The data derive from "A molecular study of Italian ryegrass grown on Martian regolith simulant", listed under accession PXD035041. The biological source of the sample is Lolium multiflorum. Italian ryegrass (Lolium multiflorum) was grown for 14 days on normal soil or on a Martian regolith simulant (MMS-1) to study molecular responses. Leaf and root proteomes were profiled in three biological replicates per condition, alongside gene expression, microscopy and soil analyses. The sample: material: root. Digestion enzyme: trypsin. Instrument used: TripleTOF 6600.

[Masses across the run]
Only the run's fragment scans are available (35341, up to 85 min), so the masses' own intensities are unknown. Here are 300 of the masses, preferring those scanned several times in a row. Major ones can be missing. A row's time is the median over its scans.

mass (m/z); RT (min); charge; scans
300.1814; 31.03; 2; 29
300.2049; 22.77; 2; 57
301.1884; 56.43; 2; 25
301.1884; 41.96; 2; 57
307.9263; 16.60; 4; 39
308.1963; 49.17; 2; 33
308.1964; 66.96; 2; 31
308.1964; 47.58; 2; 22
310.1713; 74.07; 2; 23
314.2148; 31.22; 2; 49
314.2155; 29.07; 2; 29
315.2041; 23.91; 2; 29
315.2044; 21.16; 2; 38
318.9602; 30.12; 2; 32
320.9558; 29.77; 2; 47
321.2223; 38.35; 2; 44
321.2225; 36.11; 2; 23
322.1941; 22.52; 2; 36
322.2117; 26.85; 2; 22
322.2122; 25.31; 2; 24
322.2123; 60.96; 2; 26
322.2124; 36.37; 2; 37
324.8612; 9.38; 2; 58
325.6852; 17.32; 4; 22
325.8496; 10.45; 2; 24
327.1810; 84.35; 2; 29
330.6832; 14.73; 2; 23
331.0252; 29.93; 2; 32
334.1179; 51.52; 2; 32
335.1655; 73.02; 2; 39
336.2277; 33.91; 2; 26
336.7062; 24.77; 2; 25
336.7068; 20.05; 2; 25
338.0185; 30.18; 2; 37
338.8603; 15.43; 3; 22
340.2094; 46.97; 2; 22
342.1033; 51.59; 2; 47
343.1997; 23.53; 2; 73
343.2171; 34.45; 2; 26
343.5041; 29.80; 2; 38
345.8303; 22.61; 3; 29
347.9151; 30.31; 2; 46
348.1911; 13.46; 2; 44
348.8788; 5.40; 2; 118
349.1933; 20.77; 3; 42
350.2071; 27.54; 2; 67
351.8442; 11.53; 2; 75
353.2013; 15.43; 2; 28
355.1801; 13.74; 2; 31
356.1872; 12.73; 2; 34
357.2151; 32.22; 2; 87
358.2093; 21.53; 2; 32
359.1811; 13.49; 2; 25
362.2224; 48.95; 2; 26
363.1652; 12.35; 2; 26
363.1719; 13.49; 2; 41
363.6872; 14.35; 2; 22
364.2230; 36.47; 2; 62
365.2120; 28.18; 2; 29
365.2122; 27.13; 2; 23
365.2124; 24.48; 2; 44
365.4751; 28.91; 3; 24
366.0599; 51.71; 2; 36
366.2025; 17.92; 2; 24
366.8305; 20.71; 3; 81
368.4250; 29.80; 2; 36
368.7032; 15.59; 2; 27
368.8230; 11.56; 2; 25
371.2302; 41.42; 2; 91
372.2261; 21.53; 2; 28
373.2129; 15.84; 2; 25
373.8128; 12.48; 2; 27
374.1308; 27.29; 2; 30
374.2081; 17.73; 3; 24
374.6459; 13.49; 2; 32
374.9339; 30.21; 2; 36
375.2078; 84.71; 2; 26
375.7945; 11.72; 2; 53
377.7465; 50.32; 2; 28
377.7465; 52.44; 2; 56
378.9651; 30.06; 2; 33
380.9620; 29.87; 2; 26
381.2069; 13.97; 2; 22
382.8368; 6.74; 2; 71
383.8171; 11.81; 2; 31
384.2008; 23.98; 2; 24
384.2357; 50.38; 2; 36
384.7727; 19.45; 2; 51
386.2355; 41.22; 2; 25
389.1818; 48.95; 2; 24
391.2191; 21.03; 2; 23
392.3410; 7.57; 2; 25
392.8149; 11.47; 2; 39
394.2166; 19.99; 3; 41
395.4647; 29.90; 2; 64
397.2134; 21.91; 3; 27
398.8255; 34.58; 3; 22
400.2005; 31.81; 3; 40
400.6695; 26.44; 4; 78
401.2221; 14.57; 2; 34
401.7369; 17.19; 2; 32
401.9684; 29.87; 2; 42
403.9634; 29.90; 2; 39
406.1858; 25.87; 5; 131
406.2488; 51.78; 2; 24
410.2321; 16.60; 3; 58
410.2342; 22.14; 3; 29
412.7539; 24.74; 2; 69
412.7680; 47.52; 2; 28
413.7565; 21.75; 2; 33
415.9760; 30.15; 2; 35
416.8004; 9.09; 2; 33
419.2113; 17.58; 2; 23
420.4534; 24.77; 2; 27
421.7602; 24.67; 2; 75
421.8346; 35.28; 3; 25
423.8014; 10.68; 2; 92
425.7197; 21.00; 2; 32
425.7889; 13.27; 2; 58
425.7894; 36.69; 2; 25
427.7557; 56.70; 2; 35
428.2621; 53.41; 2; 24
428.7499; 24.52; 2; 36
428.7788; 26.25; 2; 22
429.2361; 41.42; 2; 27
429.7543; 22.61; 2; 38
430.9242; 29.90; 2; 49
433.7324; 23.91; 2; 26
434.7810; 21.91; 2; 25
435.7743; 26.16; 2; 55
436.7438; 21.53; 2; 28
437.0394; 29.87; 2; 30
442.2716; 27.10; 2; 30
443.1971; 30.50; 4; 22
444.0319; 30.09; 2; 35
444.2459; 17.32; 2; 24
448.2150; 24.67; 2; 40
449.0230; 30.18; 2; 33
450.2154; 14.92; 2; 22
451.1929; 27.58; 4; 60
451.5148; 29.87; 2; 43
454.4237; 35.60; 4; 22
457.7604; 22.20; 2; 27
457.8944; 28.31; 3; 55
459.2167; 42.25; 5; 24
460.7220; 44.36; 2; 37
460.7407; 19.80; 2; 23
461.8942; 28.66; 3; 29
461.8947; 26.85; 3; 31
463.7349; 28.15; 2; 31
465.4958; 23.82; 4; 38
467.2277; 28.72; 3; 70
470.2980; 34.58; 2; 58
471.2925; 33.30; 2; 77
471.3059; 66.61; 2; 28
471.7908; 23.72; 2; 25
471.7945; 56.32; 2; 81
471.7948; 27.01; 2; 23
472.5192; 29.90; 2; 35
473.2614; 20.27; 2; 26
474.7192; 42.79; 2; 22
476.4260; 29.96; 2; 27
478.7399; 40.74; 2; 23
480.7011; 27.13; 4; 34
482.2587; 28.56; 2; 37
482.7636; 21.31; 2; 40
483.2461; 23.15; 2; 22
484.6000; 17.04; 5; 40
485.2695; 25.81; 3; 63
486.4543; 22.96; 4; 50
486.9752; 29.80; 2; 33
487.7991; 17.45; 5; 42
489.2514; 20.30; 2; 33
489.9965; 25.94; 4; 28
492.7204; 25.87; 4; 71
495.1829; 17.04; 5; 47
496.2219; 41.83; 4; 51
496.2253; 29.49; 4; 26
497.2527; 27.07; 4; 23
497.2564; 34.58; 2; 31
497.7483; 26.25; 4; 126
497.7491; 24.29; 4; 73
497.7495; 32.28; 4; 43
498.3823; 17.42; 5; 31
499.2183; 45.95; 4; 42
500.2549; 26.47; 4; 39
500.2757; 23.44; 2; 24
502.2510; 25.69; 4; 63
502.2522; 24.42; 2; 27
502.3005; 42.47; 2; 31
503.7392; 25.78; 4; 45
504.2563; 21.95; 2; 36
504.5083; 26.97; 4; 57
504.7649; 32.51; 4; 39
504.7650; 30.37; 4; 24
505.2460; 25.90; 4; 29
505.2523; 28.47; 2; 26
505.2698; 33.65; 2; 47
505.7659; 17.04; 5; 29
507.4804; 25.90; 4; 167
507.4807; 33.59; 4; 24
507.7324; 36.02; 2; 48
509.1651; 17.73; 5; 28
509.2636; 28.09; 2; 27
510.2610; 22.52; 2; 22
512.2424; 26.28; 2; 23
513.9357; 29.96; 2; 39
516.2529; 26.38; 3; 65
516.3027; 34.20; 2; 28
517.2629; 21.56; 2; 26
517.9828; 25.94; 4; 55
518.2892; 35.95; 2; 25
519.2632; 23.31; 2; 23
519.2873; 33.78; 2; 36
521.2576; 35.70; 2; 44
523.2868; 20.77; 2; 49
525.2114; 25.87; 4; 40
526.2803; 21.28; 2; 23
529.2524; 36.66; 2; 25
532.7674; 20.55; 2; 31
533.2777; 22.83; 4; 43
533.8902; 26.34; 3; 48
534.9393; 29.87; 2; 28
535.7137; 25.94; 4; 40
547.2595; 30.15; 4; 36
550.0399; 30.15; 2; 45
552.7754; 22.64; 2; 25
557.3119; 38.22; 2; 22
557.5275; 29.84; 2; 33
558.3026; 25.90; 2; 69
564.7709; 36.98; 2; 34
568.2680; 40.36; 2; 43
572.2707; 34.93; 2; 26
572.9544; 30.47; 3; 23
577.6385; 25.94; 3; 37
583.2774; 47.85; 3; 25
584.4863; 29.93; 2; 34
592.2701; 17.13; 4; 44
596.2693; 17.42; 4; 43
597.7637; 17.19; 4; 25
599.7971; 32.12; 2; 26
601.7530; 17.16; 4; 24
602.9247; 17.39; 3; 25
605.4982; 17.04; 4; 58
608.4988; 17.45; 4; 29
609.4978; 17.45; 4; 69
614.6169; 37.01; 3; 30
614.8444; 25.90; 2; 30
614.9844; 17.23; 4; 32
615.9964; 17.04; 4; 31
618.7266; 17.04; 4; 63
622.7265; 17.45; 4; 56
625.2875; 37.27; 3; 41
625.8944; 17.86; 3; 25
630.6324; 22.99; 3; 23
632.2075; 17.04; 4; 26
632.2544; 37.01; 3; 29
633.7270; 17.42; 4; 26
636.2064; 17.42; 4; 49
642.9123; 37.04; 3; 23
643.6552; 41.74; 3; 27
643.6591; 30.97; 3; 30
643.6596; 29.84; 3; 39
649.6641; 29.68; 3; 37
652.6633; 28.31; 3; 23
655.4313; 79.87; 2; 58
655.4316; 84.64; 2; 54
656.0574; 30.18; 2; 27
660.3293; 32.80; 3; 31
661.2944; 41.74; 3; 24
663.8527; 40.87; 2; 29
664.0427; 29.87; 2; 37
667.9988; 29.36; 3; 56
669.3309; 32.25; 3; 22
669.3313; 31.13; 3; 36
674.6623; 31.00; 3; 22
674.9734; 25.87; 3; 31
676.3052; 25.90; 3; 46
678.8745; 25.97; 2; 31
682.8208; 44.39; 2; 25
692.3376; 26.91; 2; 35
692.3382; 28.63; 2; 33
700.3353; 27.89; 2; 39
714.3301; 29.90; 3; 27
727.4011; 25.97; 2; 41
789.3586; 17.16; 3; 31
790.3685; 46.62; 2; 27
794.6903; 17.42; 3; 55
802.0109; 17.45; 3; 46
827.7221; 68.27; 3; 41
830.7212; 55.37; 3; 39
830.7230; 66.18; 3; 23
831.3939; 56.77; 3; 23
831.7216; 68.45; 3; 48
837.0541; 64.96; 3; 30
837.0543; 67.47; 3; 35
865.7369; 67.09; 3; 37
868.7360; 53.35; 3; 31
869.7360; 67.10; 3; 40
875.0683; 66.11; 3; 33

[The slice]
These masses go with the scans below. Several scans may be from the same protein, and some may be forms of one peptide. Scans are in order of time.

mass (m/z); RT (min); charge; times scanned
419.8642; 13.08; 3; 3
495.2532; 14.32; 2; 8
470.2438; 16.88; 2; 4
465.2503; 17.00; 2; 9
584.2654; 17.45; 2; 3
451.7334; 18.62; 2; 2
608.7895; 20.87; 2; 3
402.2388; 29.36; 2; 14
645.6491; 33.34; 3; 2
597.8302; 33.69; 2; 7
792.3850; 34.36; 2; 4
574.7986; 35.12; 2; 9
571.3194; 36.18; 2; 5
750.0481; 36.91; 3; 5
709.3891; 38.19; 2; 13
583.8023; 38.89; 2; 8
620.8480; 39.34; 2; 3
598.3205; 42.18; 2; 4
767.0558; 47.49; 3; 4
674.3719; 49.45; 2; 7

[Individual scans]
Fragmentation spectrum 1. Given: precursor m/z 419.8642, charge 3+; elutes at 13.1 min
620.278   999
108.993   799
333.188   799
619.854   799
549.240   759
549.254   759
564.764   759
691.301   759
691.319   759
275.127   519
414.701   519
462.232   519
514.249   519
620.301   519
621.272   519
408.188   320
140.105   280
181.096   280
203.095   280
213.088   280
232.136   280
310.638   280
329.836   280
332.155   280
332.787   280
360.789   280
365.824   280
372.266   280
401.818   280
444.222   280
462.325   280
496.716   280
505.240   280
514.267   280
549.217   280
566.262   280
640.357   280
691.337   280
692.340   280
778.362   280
Peak annotations:
- y2 +GR, 232.136
- y3 +T, 333.188
- y4 +E, 462.232
- y5 +S, 549.254
- y5 2+, 275.127
- y6 +A, 620.301
- y7 +A, 691.337
- y8 2+ +H, 414.701
- y10 2+ +AQ, 514.249
- y11 2+ +T, 564.764
- y4-H2O, 444.222
- y10-H2O 2+, 505.240
- b2-H2O, 213.088
- b5-H2O, 549.240
- b6-H2O, 620.278
- b6-NH3, 621.272
- b6-H2O 2+, 310.638
- b7-H2O, 691.319
- b8-H2O, 778.362
Hits:
* ETAQHAASETGR	confident, 99%
Protein: Uncharacterized protein (QYE76_070502, A0AAD8WFX6)

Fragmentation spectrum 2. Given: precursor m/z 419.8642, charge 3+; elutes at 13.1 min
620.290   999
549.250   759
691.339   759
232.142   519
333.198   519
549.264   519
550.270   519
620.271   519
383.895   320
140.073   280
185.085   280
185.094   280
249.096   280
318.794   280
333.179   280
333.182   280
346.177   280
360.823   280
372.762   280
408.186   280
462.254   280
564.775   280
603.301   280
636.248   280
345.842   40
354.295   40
Same precursor as scan 1 and at about the same time. Shared peaks include that scan's y2, y3, y5, y6, y7 and y11 2+.
Peak annotations:
- y2 +GR, 232.142
- y3 +T, 333.182
- y5 +SE, 549.264
- y6 +A, 620.290
- y7 +A, 691.339
- y7 2+, 346.177
- y11 2+, 564.775
- b5-H2O, 549.250
- b6-H2O, 620.271
Hits:
* ETAQHAASETGR	confident, 99%
Protein: Uncharacterized protein (QYE76_070502, A0AAD8WFX6)

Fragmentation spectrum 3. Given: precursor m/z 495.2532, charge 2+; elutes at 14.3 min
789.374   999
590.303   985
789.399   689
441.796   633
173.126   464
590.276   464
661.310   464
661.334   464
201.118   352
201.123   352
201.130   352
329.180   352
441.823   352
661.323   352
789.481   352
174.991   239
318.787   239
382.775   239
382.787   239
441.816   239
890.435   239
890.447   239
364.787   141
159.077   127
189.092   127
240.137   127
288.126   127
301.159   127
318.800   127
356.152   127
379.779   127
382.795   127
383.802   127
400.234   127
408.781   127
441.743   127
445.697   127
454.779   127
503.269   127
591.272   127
Peak annotations:
- y5, 503.269
- y6 +S, 590.276
- y7 +A, 661.323
- y9 +GA, 789.374
- y10 +T, 890.435
- b2 +VT, 201.123
- b4 +GA, 329.180
- b5 +A, 400.234
- b3-H2O, 240.137
- a2, 173.126
- y6 13C, 591.272
Hits:
* VTGAASEAAGR	confident, 99%
Protein: Uncharacterized protein (QYE76_070502, A0AAD8WFX6)

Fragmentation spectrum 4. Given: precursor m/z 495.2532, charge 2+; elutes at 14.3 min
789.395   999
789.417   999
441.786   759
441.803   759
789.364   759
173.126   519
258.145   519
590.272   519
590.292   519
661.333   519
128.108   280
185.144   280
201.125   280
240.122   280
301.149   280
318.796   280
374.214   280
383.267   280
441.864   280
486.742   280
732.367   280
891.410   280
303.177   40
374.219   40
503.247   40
Peak annotations:
- y3 +AGR, 303.177
- y4 +A, 374.214
- y5 +E, 503.247
- y6 +S, 590.292
- y7 +A, 661.333
- y8 +A, 732.367
- y9 +G, 789.395
- b2 +VT, 201.125
- b3 +G, 258.145
- a2, 173.126
- prec-NH3 2+, 486.742
- internal TGAA, 301.149
Hits:
* VTGAASEAAGR	confident, 99%
Protein: Uncharacterized protein (QYE76_070502, A0AAD8WFX6)

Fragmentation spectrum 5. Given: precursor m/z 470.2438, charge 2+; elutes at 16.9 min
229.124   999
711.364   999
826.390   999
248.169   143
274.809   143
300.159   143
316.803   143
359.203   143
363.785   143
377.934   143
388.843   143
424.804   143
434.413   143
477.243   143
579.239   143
Peak annotations:
- y2 +TK, 248.169
- y6, 711.364
- y7 +D, 826.390
- b2 +ID, 229.124
- b3 +A, 300.159
- y3-NH3, 359.203
Hits:
* IDAYTQTK	confident, 99%
Protein: GST N-terminal domain-containing protein (QYE76_068860, A0AAD8SF77)

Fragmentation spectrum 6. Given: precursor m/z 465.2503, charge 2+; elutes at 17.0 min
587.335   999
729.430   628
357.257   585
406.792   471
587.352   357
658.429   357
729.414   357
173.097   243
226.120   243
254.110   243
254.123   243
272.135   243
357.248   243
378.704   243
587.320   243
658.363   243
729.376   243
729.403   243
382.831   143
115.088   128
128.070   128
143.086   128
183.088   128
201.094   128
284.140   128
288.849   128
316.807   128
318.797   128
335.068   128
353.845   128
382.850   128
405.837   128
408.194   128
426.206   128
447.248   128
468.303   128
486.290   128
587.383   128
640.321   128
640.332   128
Peak annotations:
- y3 +PLK, 357.248
- y4 +E, 486.290
- y5 +T, 587.335
- y6 +A, 658.363
- y7 +A, 729.414
- b3-H2O, 254.110
- b5-H2O, 426.206
- a2, 173.097
Hits:
* EAAATEPLK	confident, 99%
Protein: Protein disulfide-isomerase (QYE76_017973, A0AAD8PJ50)

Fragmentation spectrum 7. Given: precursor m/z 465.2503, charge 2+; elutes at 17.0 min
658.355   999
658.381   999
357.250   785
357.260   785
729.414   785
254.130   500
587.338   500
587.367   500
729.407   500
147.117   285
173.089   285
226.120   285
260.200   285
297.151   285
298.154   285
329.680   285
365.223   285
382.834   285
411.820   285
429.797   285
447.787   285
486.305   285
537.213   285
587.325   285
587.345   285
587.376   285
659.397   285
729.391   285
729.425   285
Same precursor as scan 6 and at about the same time. The peaks in common include scan 6's y3, y5 and y7.
Peak annotations:
- y1 +K, 147.117
- y2 +L, 260.200
- y3 +P, 357.250
- y4 +E, 486.305
- y5 +T, 587.338
- y6 +A, 658.381
- y6 2+, 329.680
- y7 +A, 729.414
- y7 2+, 365.223
- a2, 173.089
Hits:
* EAAATEPLK	confident, 99%
Protein: Protein disulfide-isomerase (QYE76_017973, A0AAD8PJ50)

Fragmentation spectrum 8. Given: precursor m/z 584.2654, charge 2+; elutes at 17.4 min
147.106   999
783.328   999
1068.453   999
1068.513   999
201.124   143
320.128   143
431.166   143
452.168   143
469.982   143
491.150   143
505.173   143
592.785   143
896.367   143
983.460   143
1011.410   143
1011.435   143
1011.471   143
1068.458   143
Peak annotations:
- y6, 783.328
- y7 +I, 896.367
- y8 +D, 1011.435
- y9 +G, 1068.453
Hits:
* VGDIM[Dioxidation]TEENK	doubtful, 35%
Protein: CBS domain-containing protein (QYE76_062102, A0AAD8W836), if the peptide is right

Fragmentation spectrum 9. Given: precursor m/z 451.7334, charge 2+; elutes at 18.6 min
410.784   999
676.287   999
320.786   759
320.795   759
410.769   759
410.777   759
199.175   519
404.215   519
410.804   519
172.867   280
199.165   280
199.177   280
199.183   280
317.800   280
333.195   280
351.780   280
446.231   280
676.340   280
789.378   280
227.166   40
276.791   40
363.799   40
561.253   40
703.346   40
Peak annotations:
- y4, 446.231
- y5 +D, 561.253
- y6 +D, 676.287
- y7 +I, 789.378
- b2 +LI, 227.166
- a2, 199.183
Hits:
* LIDDAEAR	fairly confident, 90%
Protein: NADH dehydrogenase [ubiquinone] 1 beta subcomplex subunit 9 (QYE76_035307, A0AAD8R1C2)

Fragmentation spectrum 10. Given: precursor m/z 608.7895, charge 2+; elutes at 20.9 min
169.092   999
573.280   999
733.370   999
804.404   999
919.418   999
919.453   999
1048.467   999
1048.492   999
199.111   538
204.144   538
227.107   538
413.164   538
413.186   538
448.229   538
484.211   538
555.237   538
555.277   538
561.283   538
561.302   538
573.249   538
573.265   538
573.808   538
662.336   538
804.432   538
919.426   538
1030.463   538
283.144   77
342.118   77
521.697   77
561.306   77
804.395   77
Peak annotations:
- y5, 561.283
- y6 +T, 662.336
- y7 +A, 733.370
- y8 +A, 804.404
- y9 +D, 919.426
- y10 +E, 1048.492
- y11 2+ +P, 573.265
- b2 +AP, 169.092
- b4 +ED, 413.164
- b6 +AA, 555.237
- y10-H2O, 1030.463
Hits:
* APEDAATLEDGK	confident, 99%
Protein: Protein disulfide-isomerase (QYE76_017973, A0AAD8PJ50)

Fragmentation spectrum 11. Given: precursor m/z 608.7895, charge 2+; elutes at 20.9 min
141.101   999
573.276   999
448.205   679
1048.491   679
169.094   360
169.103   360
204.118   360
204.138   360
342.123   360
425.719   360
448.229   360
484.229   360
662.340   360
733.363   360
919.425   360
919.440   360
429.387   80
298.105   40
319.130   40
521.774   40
Same precursor as scan 10 and at about the same time. Shared peaks include scan 10's b2, y6, y7, y9, y10 and y11 2+.
Peak annotations:
- y2 +GK, 204.138
- y4 +ED, 448.205
- y6 +TL, 662.340
- y7 +A, 733.363
- y9 +DA, 919.440
- y10 +E, 1048.491
- y11 2+ +P, 573.276
- b2 +AP, 169.094
- a2, 141.101
Hits:
* APEDAATLEDGK	confident, 99%
Protein: Protein disulfide-isomerase (QYE76_017973, A0AAD8PJ50)

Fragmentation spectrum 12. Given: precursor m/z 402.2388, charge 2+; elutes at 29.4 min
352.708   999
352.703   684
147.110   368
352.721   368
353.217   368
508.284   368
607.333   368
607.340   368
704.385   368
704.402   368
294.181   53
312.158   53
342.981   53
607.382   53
Peak annotations:
- y1 +K, 147.110
- y2 +F, 294.181
- y4 +DV, 508.284
- y5 +V, 607.340
- y6 +P, 704.402
- y6 2+, 352.703
- internal PVD, 312.158
Hits:
* VPVDVFK	confident, 99%
Protein: Succinate--CoA ligase [ADP-forming] subunit beta, mitochondrial (QYE76_023728, A0AAD8RCB7)

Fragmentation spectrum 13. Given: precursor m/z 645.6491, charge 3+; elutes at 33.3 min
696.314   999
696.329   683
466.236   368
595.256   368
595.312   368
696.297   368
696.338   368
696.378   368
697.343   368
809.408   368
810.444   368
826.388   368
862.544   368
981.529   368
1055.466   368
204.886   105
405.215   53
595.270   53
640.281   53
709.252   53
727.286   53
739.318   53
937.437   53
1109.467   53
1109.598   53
Peak annotations:
- y4, 466.236
- y5 +E, 595.270
- y6 +T, 696.329
- y7 +I, 809.408
- y7 2+, 405.215
- y9 +TA, 981.529
- y10 +Q, 1109.598
- b7, 640.281
- b8 +S, 727.286
- b9 +V, 826.388
- b11 +QT, 1055.466
- b10-NH3, 937.437
- b12-NH3, 1109.467
- y6 13C, 697.343
Hits:
* AGSDTAHSVQTAITEAGYR	confident, 99%
Protein: NADP-dependent oxidoreductase domain-containing protein (QYE76_014156, A0AAD8X8C9)

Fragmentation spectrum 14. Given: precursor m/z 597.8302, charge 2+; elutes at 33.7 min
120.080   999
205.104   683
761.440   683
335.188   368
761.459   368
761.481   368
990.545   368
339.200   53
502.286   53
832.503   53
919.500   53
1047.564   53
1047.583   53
Peak annotations:
- y7, 761.459
- y8 +A, 832.503
- y9 +S, 919.500
- y10 +A, 990.545
- y11 +G, 1047.583
- b2 +FG, 205.104
- internal PAGI, 339.200
- Imm-F, 120.080
Hits:
* FGASAPAGIIYK	fairly confident, 90%
Protein: transketolase (QYE76_027678, A0AAD8QJJ9)

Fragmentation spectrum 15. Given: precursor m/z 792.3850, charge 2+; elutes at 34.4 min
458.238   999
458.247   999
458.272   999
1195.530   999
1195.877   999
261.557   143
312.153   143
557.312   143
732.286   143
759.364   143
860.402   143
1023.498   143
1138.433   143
Peak annotations:
- y4, 458.272
- y5 +V, 557.312
- y7 +SD, 759.364
- y8 +T, 860.402
- y9 +Y, 1023.498
- y11 +GD, 1195.530
- internal DVP, 312.153
Hits:
* IFQGDYTSDVPVDK	fairly confident, 90%
Protein: 6-phosphogluconate dehydrogenase, decarboxylating (QYE76_018686, A0AAD8QBY0)

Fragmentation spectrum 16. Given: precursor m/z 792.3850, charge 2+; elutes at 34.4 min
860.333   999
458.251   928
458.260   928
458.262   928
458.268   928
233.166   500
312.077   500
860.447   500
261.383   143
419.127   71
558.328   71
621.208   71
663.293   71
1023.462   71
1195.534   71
Peak annotations:
- y4, 458.260
- y8, 860.447
- y9 +Y, 1023.462
- y11 +GD, 1195.534
- a2, 233.166
Hits:
* IFQGDYTSDVPVDK	fairly confident, 90%
Protein: 6-phosphogluconate dehydrogenase, decarboxylating (QYE76_018686, A0AAD8QBY0)

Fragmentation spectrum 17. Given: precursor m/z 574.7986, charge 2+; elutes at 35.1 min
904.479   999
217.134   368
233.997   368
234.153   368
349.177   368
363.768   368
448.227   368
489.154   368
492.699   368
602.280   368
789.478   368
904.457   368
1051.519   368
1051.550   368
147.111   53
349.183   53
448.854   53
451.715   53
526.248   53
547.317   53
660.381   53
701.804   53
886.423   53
Peak annotations:
- y1 +K, 147.111
- y2 +S, 234.153
- y3 +D, 349.177
- y4 +V, 448.227
- y5 +V, 547.317
- y6 +L, 660.381
- y8 +DE, 904.457
- y9 +F, 1051.519
- y9 2+, 526.248
- b5, 602.280
- y8-H2O, 886.423
- a2, 217.134
Hits:
* PFDELVVDSK	confident, 99%
Protein: Protein disulfide-isomerase (QYE76_017973, A0AAD8PJ50)

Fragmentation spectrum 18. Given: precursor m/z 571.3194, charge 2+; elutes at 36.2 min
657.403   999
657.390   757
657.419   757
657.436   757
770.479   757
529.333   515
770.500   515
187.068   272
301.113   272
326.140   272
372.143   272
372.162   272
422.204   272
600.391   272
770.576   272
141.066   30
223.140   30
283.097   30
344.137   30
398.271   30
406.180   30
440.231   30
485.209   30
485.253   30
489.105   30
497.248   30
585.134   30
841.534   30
Peak annotations:
- y5, 529.333
- y6 +A, 600.391
- y7 +G, 657.403
- y8 +I, 770.479
- y9 +A, 841.534
- b2 +AD, 187.068
- b3 +N, 301.113
- b4 +A, 372.143
- b5 +I, 485.253
- b3-H2O, 283.097
Hits:
* ADNAIGAALIGR	confident, 99%
Protein: Phospholipase D (QYE76_050645, A0AAD8WI07)

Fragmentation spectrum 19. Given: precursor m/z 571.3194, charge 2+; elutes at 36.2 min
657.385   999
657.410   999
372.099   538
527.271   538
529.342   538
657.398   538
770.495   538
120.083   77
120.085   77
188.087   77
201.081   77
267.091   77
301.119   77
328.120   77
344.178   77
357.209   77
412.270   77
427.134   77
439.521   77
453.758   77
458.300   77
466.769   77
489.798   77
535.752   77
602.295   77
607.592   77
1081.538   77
Same precursor as scan 18 and at about the same time. Shared peaks include that scan's b3, y5, y7 and y8.
Peak annotations:
- y4, 458.300
- y5 +A, 529.342
- y7 +GA, 657.410
- y8 +I, 770.495
- b3 +ADN, 301.119
- y11-NH3 2+, 527.271
Hits:
* ADNAIGAALIGR	fairly confident, 90%
Protein: Phospholipase D (QYE76_050645, A0AAD8WI07)

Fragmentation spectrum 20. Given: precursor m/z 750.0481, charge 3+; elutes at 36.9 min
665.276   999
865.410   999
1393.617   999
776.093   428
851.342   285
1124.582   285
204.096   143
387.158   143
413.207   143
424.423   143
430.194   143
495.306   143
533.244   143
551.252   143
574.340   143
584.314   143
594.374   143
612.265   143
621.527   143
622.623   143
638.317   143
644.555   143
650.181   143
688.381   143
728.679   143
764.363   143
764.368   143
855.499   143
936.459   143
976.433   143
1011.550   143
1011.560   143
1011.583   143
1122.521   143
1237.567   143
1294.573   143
Peak annotations:
- y5, 574.340
- y8 +API, 855.499
- y10 +GV, 1011.583
- b6, 551.252
- b7 +N, 665.276
- b8 +V, 764.368
- b9 +T, 865.410
- b10 +A, 936.459
- b12 +GE, 1122.521
- b13 +D, 1237.567
- b14 +G, 1294.573
- b15 +V, 1393.617
- y21-H2O 2+, 1011.550
- b6-H2O, 533.244
- b11-NH3, 976.433
Hits:
* HAGDLGNVTAGEDGVAPINVVDK	fairly confident, 90%
Protein: Superoxide dismutase [Cu-Zn] (QYE76_038980, A0AAD8T9Y8)

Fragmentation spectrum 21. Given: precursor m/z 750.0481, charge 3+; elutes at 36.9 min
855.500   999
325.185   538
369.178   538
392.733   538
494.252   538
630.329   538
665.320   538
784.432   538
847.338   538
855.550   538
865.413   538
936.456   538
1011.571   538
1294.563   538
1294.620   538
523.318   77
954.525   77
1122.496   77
The same precursor as scan 20 and at about the same time. The peaks in common include scan 20's b9, b10, b12, b14, y8 and y10.
Peak annotations:
- y7, 784.432
- y7 2+, 392.733
- y8 +A, 855.500
- y9 +V, 954.525
- y10 +G, 1011.571
- b5, 494.252
- b7 +GN, 665.320
- b9 +VT, 865.413
- b10 +A, 936.456
- b12 +GE, 1122.496
- b14 +DG, 1294.563
- y13-H2O, 1294.620
- internal PIN, 325.185
- internal PINVV, 523.318
Hits:
* HAGDLGNVTAGEDGVAPINVVDK	fairly confident, 90%
Protein: Superoxide dismutase [Cu-Zn] (QYE76_038980, A0AAD8T9Y8)

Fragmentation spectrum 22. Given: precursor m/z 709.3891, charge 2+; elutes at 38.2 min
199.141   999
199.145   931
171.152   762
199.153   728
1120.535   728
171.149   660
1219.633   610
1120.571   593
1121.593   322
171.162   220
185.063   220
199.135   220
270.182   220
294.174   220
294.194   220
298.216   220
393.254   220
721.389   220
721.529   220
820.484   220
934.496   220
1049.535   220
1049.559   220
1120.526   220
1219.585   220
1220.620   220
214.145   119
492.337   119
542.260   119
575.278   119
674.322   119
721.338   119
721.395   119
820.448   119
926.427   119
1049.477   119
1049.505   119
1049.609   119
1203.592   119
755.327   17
Peak annotations:
- y2 +FK, 294.174
- y3 +V, 393.254
- y4 +V, 492.337
- y6 +ND, 721.389
- y7 +V, 820.448
- y8 +N, 934.496
- y9 +D, 1049.535
- y10 +A, 1120.571
- y11 +V, 1219.633
- b2 +VV, 199.145
- b3 +V, 298.216
- b9, 926.427
- a2, 171.149
- internal VVA, 270.182
- y11 13C, 1220.620
Hits:
* VVVADNVNDVVFK	confident, 99%
Protein: Protein disulfide-isomerase (QYE76_017973, A0AAD8PJ50)

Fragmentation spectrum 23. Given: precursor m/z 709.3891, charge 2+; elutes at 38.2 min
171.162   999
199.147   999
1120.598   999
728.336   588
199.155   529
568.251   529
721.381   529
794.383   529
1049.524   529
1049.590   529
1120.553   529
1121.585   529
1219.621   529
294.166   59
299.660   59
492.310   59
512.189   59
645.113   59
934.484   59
The same precursor as scan 22 and at about the same time. Recurring here: scan 22's b2, y6, y8, y9, y10 and y11.
Peak annotations:
- y4, 492.310
- y6 +ND, 721.381
- y8 +NV, 934.484
- y9 +D, 1049.524
- y10 +A, 1120.553
- y11 +V, 1219.621
- b2 +VV, 199.147
- b8-NH3, 794.383
Hits:
* VVVADNVNDVVFK	confident, 99%
Protein: Protein disulfide-isomerase (QYE76_017973, A0AAD8PJ50)

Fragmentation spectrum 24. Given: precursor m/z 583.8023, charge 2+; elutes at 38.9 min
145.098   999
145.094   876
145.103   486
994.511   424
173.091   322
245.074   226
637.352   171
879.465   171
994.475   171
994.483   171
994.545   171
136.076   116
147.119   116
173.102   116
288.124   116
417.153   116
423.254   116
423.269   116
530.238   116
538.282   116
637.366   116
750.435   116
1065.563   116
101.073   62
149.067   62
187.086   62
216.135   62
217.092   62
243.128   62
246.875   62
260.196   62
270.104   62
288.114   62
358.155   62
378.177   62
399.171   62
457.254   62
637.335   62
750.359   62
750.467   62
Peak annotations:
- y1 +K, 147.119
- y2 +I, 260.196
- y3 +Y, 423.254
- y4 +D, 538.282
- y5 +V, 637.352
- y6 +I, 750.435
- y7 +E, 879.465
- y8 +D, 994.511
- y9 +A, 1065.563
- b2 +TA, 173.091
- b3 +D, 288.124
- b4 +E, 417.153
- b5 +I, 530.238
- b3-H2O, 270.104
- a2, 145.098
- internal EI, 243.128
- internal DE, 245.074
- internal DEI, 358.155
- Imm-Y, 136.076
Hits:
* TADEIVDYIK	confident, 99%
Protein: Protein disulfide-isomerase (QYE76_017973, A0AAD8PJ50)

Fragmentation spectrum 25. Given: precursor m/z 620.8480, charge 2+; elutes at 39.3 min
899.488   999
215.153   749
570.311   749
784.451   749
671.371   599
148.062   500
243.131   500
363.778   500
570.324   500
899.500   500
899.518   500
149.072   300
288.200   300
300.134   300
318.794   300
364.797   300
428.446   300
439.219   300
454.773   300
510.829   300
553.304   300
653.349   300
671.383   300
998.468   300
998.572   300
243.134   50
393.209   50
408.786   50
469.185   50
Peak annotations:
- y2 +LR, 288.200
- y5 +PGQ, 570.324
- y6 +T, 671.383
- y7 +L, 784.451
- y8 +D, 899.500
- y9 +V, 998.572
- b2 +EL, 243.134
- b5 +VDL, 570.311
- b6 +T, 671.371
- y5-NH3, 553.304
- b4-H2O, 439.219
- b6-H2O, 653.349
Hits:
* ELVDLTPGQLR	confident, 99%
Protein: Uncharacterized protein (QYE76_048729, A0AAD8SMR9)

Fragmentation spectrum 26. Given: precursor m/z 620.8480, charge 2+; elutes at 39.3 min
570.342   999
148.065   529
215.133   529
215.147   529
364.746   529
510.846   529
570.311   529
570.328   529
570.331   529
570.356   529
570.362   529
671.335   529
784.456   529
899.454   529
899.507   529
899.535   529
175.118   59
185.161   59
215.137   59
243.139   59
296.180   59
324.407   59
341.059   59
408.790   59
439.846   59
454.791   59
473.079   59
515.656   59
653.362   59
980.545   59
The same precursor as scan 25 and at about the same time. Shared peaks include that scan's b2, b5, y5, y7 and y8.
Peak annotations:
- y1 +R, 175.118
- y5, 570.331
- y7 +LT, 784.456
- y8 +D, 899.507
- b2 +EL, 243.139
- b5 +VDL, 570.311
- b6 +T, 671.335
- y9-H2O, 980.545
- b6-H2O, 653.362
- a2, 215.137
Hits:
* ELVDLTPGQLR	confident, 99%
Protein: Uncharacterized protein (QYE76_048729, A0AAD8SMR9)

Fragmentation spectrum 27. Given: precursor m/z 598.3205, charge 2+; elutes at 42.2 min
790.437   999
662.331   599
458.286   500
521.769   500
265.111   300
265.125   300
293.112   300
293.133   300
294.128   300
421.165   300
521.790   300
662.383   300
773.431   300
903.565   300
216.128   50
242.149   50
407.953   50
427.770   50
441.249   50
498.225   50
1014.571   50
Peak annotations:
- y4, 458.286
- y6 +GF, 662.383
- y7 +Q, 790.437
- b2 +YE, 293.112
- y7-NH3, 773.431
- y9-H2O, 1014.571
- a2, 265.125
- internal IQ, 242.149
Hits:
* YEIQGFPTLK	fairly confident, 90%
Protein: Protein disulfide-isomerase (QYE76_017973, A0AAD8PJ50)

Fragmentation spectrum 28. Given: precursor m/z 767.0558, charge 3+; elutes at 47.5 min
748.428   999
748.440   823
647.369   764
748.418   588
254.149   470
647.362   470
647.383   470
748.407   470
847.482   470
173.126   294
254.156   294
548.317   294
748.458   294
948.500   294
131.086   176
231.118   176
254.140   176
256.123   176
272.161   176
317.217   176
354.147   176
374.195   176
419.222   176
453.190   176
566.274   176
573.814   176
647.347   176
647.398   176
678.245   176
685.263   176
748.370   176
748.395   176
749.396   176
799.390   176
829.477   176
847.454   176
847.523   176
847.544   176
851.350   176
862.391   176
Peak annotations:
- y3 +GLK, 317.217
- y7, 647.369
- y8 +T, 748.418
- y9 +V, 847.482
- y10 +T, 948.500
- y12 2+ +PT, 573.814
- b3 +GTI, 272.161
- b4 +F, 419.222
- y9-H2O, 829.477
- b3-H2O, 254.149
- internal GPT, 256.123
Hits:
* GTIFFTQEGDGPTTVTGSVSGLK	fairly confident, 90%
Protein: Superoxide dismutase [Cu-Zn] (QYE76_038980, A0AAD8T9Y8)

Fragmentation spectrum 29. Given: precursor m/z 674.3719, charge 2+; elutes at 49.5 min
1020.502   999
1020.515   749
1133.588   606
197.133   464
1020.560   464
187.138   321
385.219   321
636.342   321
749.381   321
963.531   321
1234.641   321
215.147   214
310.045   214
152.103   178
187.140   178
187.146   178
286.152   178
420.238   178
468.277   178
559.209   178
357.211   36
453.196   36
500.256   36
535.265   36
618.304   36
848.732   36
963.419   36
Peak annotations:
- y4, 420.238
- y5 +D, 535.265
- y6 +T, 636.342
- y7 +L, 749.381
- y9 +DV, 963.531
- y10 +G, 1020.515
- y11 +I, 1133.588
- y12 +T, 1234.641
- b2 +IT, 215.147
- b5 +IGD, 500.256
- y6-H2O, 618.304
- b2-H2O, 197.133
- a2, 187.146
Hits:
* ITIGDVLTDATTK	confident, 99%
Protein: SMP domain-containing protein (QYE76_033871, A0AAD8QZY1)

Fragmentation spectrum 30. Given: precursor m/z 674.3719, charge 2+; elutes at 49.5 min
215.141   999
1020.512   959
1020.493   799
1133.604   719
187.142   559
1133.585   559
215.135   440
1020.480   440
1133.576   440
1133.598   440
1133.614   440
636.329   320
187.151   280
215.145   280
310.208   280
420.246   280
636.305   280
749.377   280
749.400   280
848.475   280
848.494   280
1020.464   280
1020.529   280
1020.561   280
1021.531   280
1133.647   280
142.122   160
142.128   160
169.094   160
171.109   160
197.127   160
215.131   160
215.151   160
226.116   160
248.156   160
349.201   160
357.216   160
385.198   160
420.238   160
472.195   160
Same precursor as scan 29 and at about the same time. Recurring here: scan 29's b2, y4, y6, y10 and y11.
Peak annotations:
- y2 +TK, 248.156
- y3 +T, 349.201
- y4 +A, 420.246
- y6 +TD, 636.329
- y7 +L, 749.400
- y8 +V, 848.475
- y10 +GD, 1020.512
- y11 +I, 1133.604
- b2 +IT, 215.141
- b2-H2O, 197.127
- b3-H2O, 310.208
- a2, 187.142
- y10 13C, 1021.531
Hits:
* ITIGDVLTDATTK	confident, 99%
Protein: SMP domain-containing protein (QYE76_033871, A0AAD8QZY1)

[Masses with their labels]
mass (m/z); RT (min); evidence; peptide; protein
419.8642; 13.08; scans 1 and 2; ETAQHAASETGR; Uncharacterized protein (A0AAD8WFX6)
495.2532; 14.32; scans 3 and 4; VTGAASEAAGR; Uncharacterized protein (A0AAD8WFX6)
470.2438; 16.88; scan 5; IDAYTQTK; GST N-terminal domain-containing protein (A0AAD8SF77)
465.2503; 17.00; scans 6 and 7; EAAATEPLK; Protein disulfide-isomerase (A0AAD8PJ50)
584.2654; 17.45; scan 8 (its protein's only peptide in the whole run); VGDIM[Dioxidation]TEENK (only a guess); CBS domain-containing protein (A0AAD8W836), if the peptide is right (rests on one peptide)
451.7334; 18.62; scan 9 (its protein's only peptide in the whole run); LIDDAEAR; NADH dehydrogenase [ubiquinone] 1 beta subcomplex subunit 9 (A0AAD8R1C2) (rests on one peptide)
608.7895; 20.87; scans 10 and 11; APEDAATLEDGK; Protein disulfide-isomerase (A0AAD8PJ50)
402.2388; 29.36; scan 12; VPVDVFK; Succinate--CoA ligase [ADP-forming] subunit beta, mitochondrial (A0AAD8RCB7)
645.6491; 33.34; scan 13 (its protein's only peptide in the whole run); AGSDTAHSVQTAITEAGYR; NADP-dependent oxidoreductase domain-containing protein (A0AAD8X8C9) (rests on one peptide)
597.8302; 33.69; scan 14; FGASAPAGIIYK; transketolase (A0AAD8QJJ9)
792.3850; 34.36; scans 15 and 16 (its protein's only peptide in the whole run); IFQGDYTSDVPVDK; 6-phosphogluconate dehydrogenase, decarboxylating (A0AAD8QBY0) (rests on one peptide)
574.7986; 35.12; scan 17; PFDELVVDSK; Protein disulfide-isomerase (A0AAD8PJ50)
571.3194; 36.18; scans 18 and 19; ADNAIGAALIGR; Phospholipase D (A0AAD8WI07)
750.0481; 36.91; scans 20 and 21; HAGDLGNVTAGEDGVAPINVVDK; Superoxide dismutase [Cu-Zn] (A0AAD8T9Y8)
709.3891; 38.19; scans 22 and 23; VVVADNVNDVVFK; Protein disulfide-isomerase (A0AAD8PJ50)
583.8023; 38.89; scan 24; TADEIVDYIK; Protein disulfide-isomerase (A0AAD8PJ50)
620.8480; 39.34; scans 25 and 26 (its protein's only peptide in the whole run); ELVDLTPGQLR; Uncharacterized protein (A0AAD8SMR9) (rests on one peptide)
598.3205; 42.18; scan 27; YEIQGFPTLK; Protein disulfide-isomerase (A0AAD8PJ50)
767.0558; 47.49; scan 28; GTIFFTQEGDGPTTVTGSVSGLK; Superoxide dismutase [Cu-Zn] (A0AAD8T9Y8)
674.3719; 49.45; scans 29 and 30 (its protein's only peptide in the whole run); ITIGDVLTDATTK; SMP domain-containing protein (A0AAD8QZY1) (rests on one peptide)

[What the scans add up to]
- Scans 1, 2, 3 and 4: 2 peptides of Uncharacterized protein (QYE76_070502, A0AAD8WFX6). These scans cover residues 87-98 and 384-394 of its 404 residues.
- Scans 6, 7, 10, 11, 17, 22, 23, 24 and 27: 6 peptides of Protein disulfide-isomerase (QYE76_017973, A0AAD8PJ50). These scans cover residues 109-118, 156-167, 224-233, 384-396, 474-483 and 499-507 of its 510 residues.
- Scans 20, 21 and 28: 2 peptides of Superoxide dismutase [Cu-Zn] (QYE76_038980, A0AAD8T9Y8). These scans cover residues 16-38 and 79-101 of its 152 residues.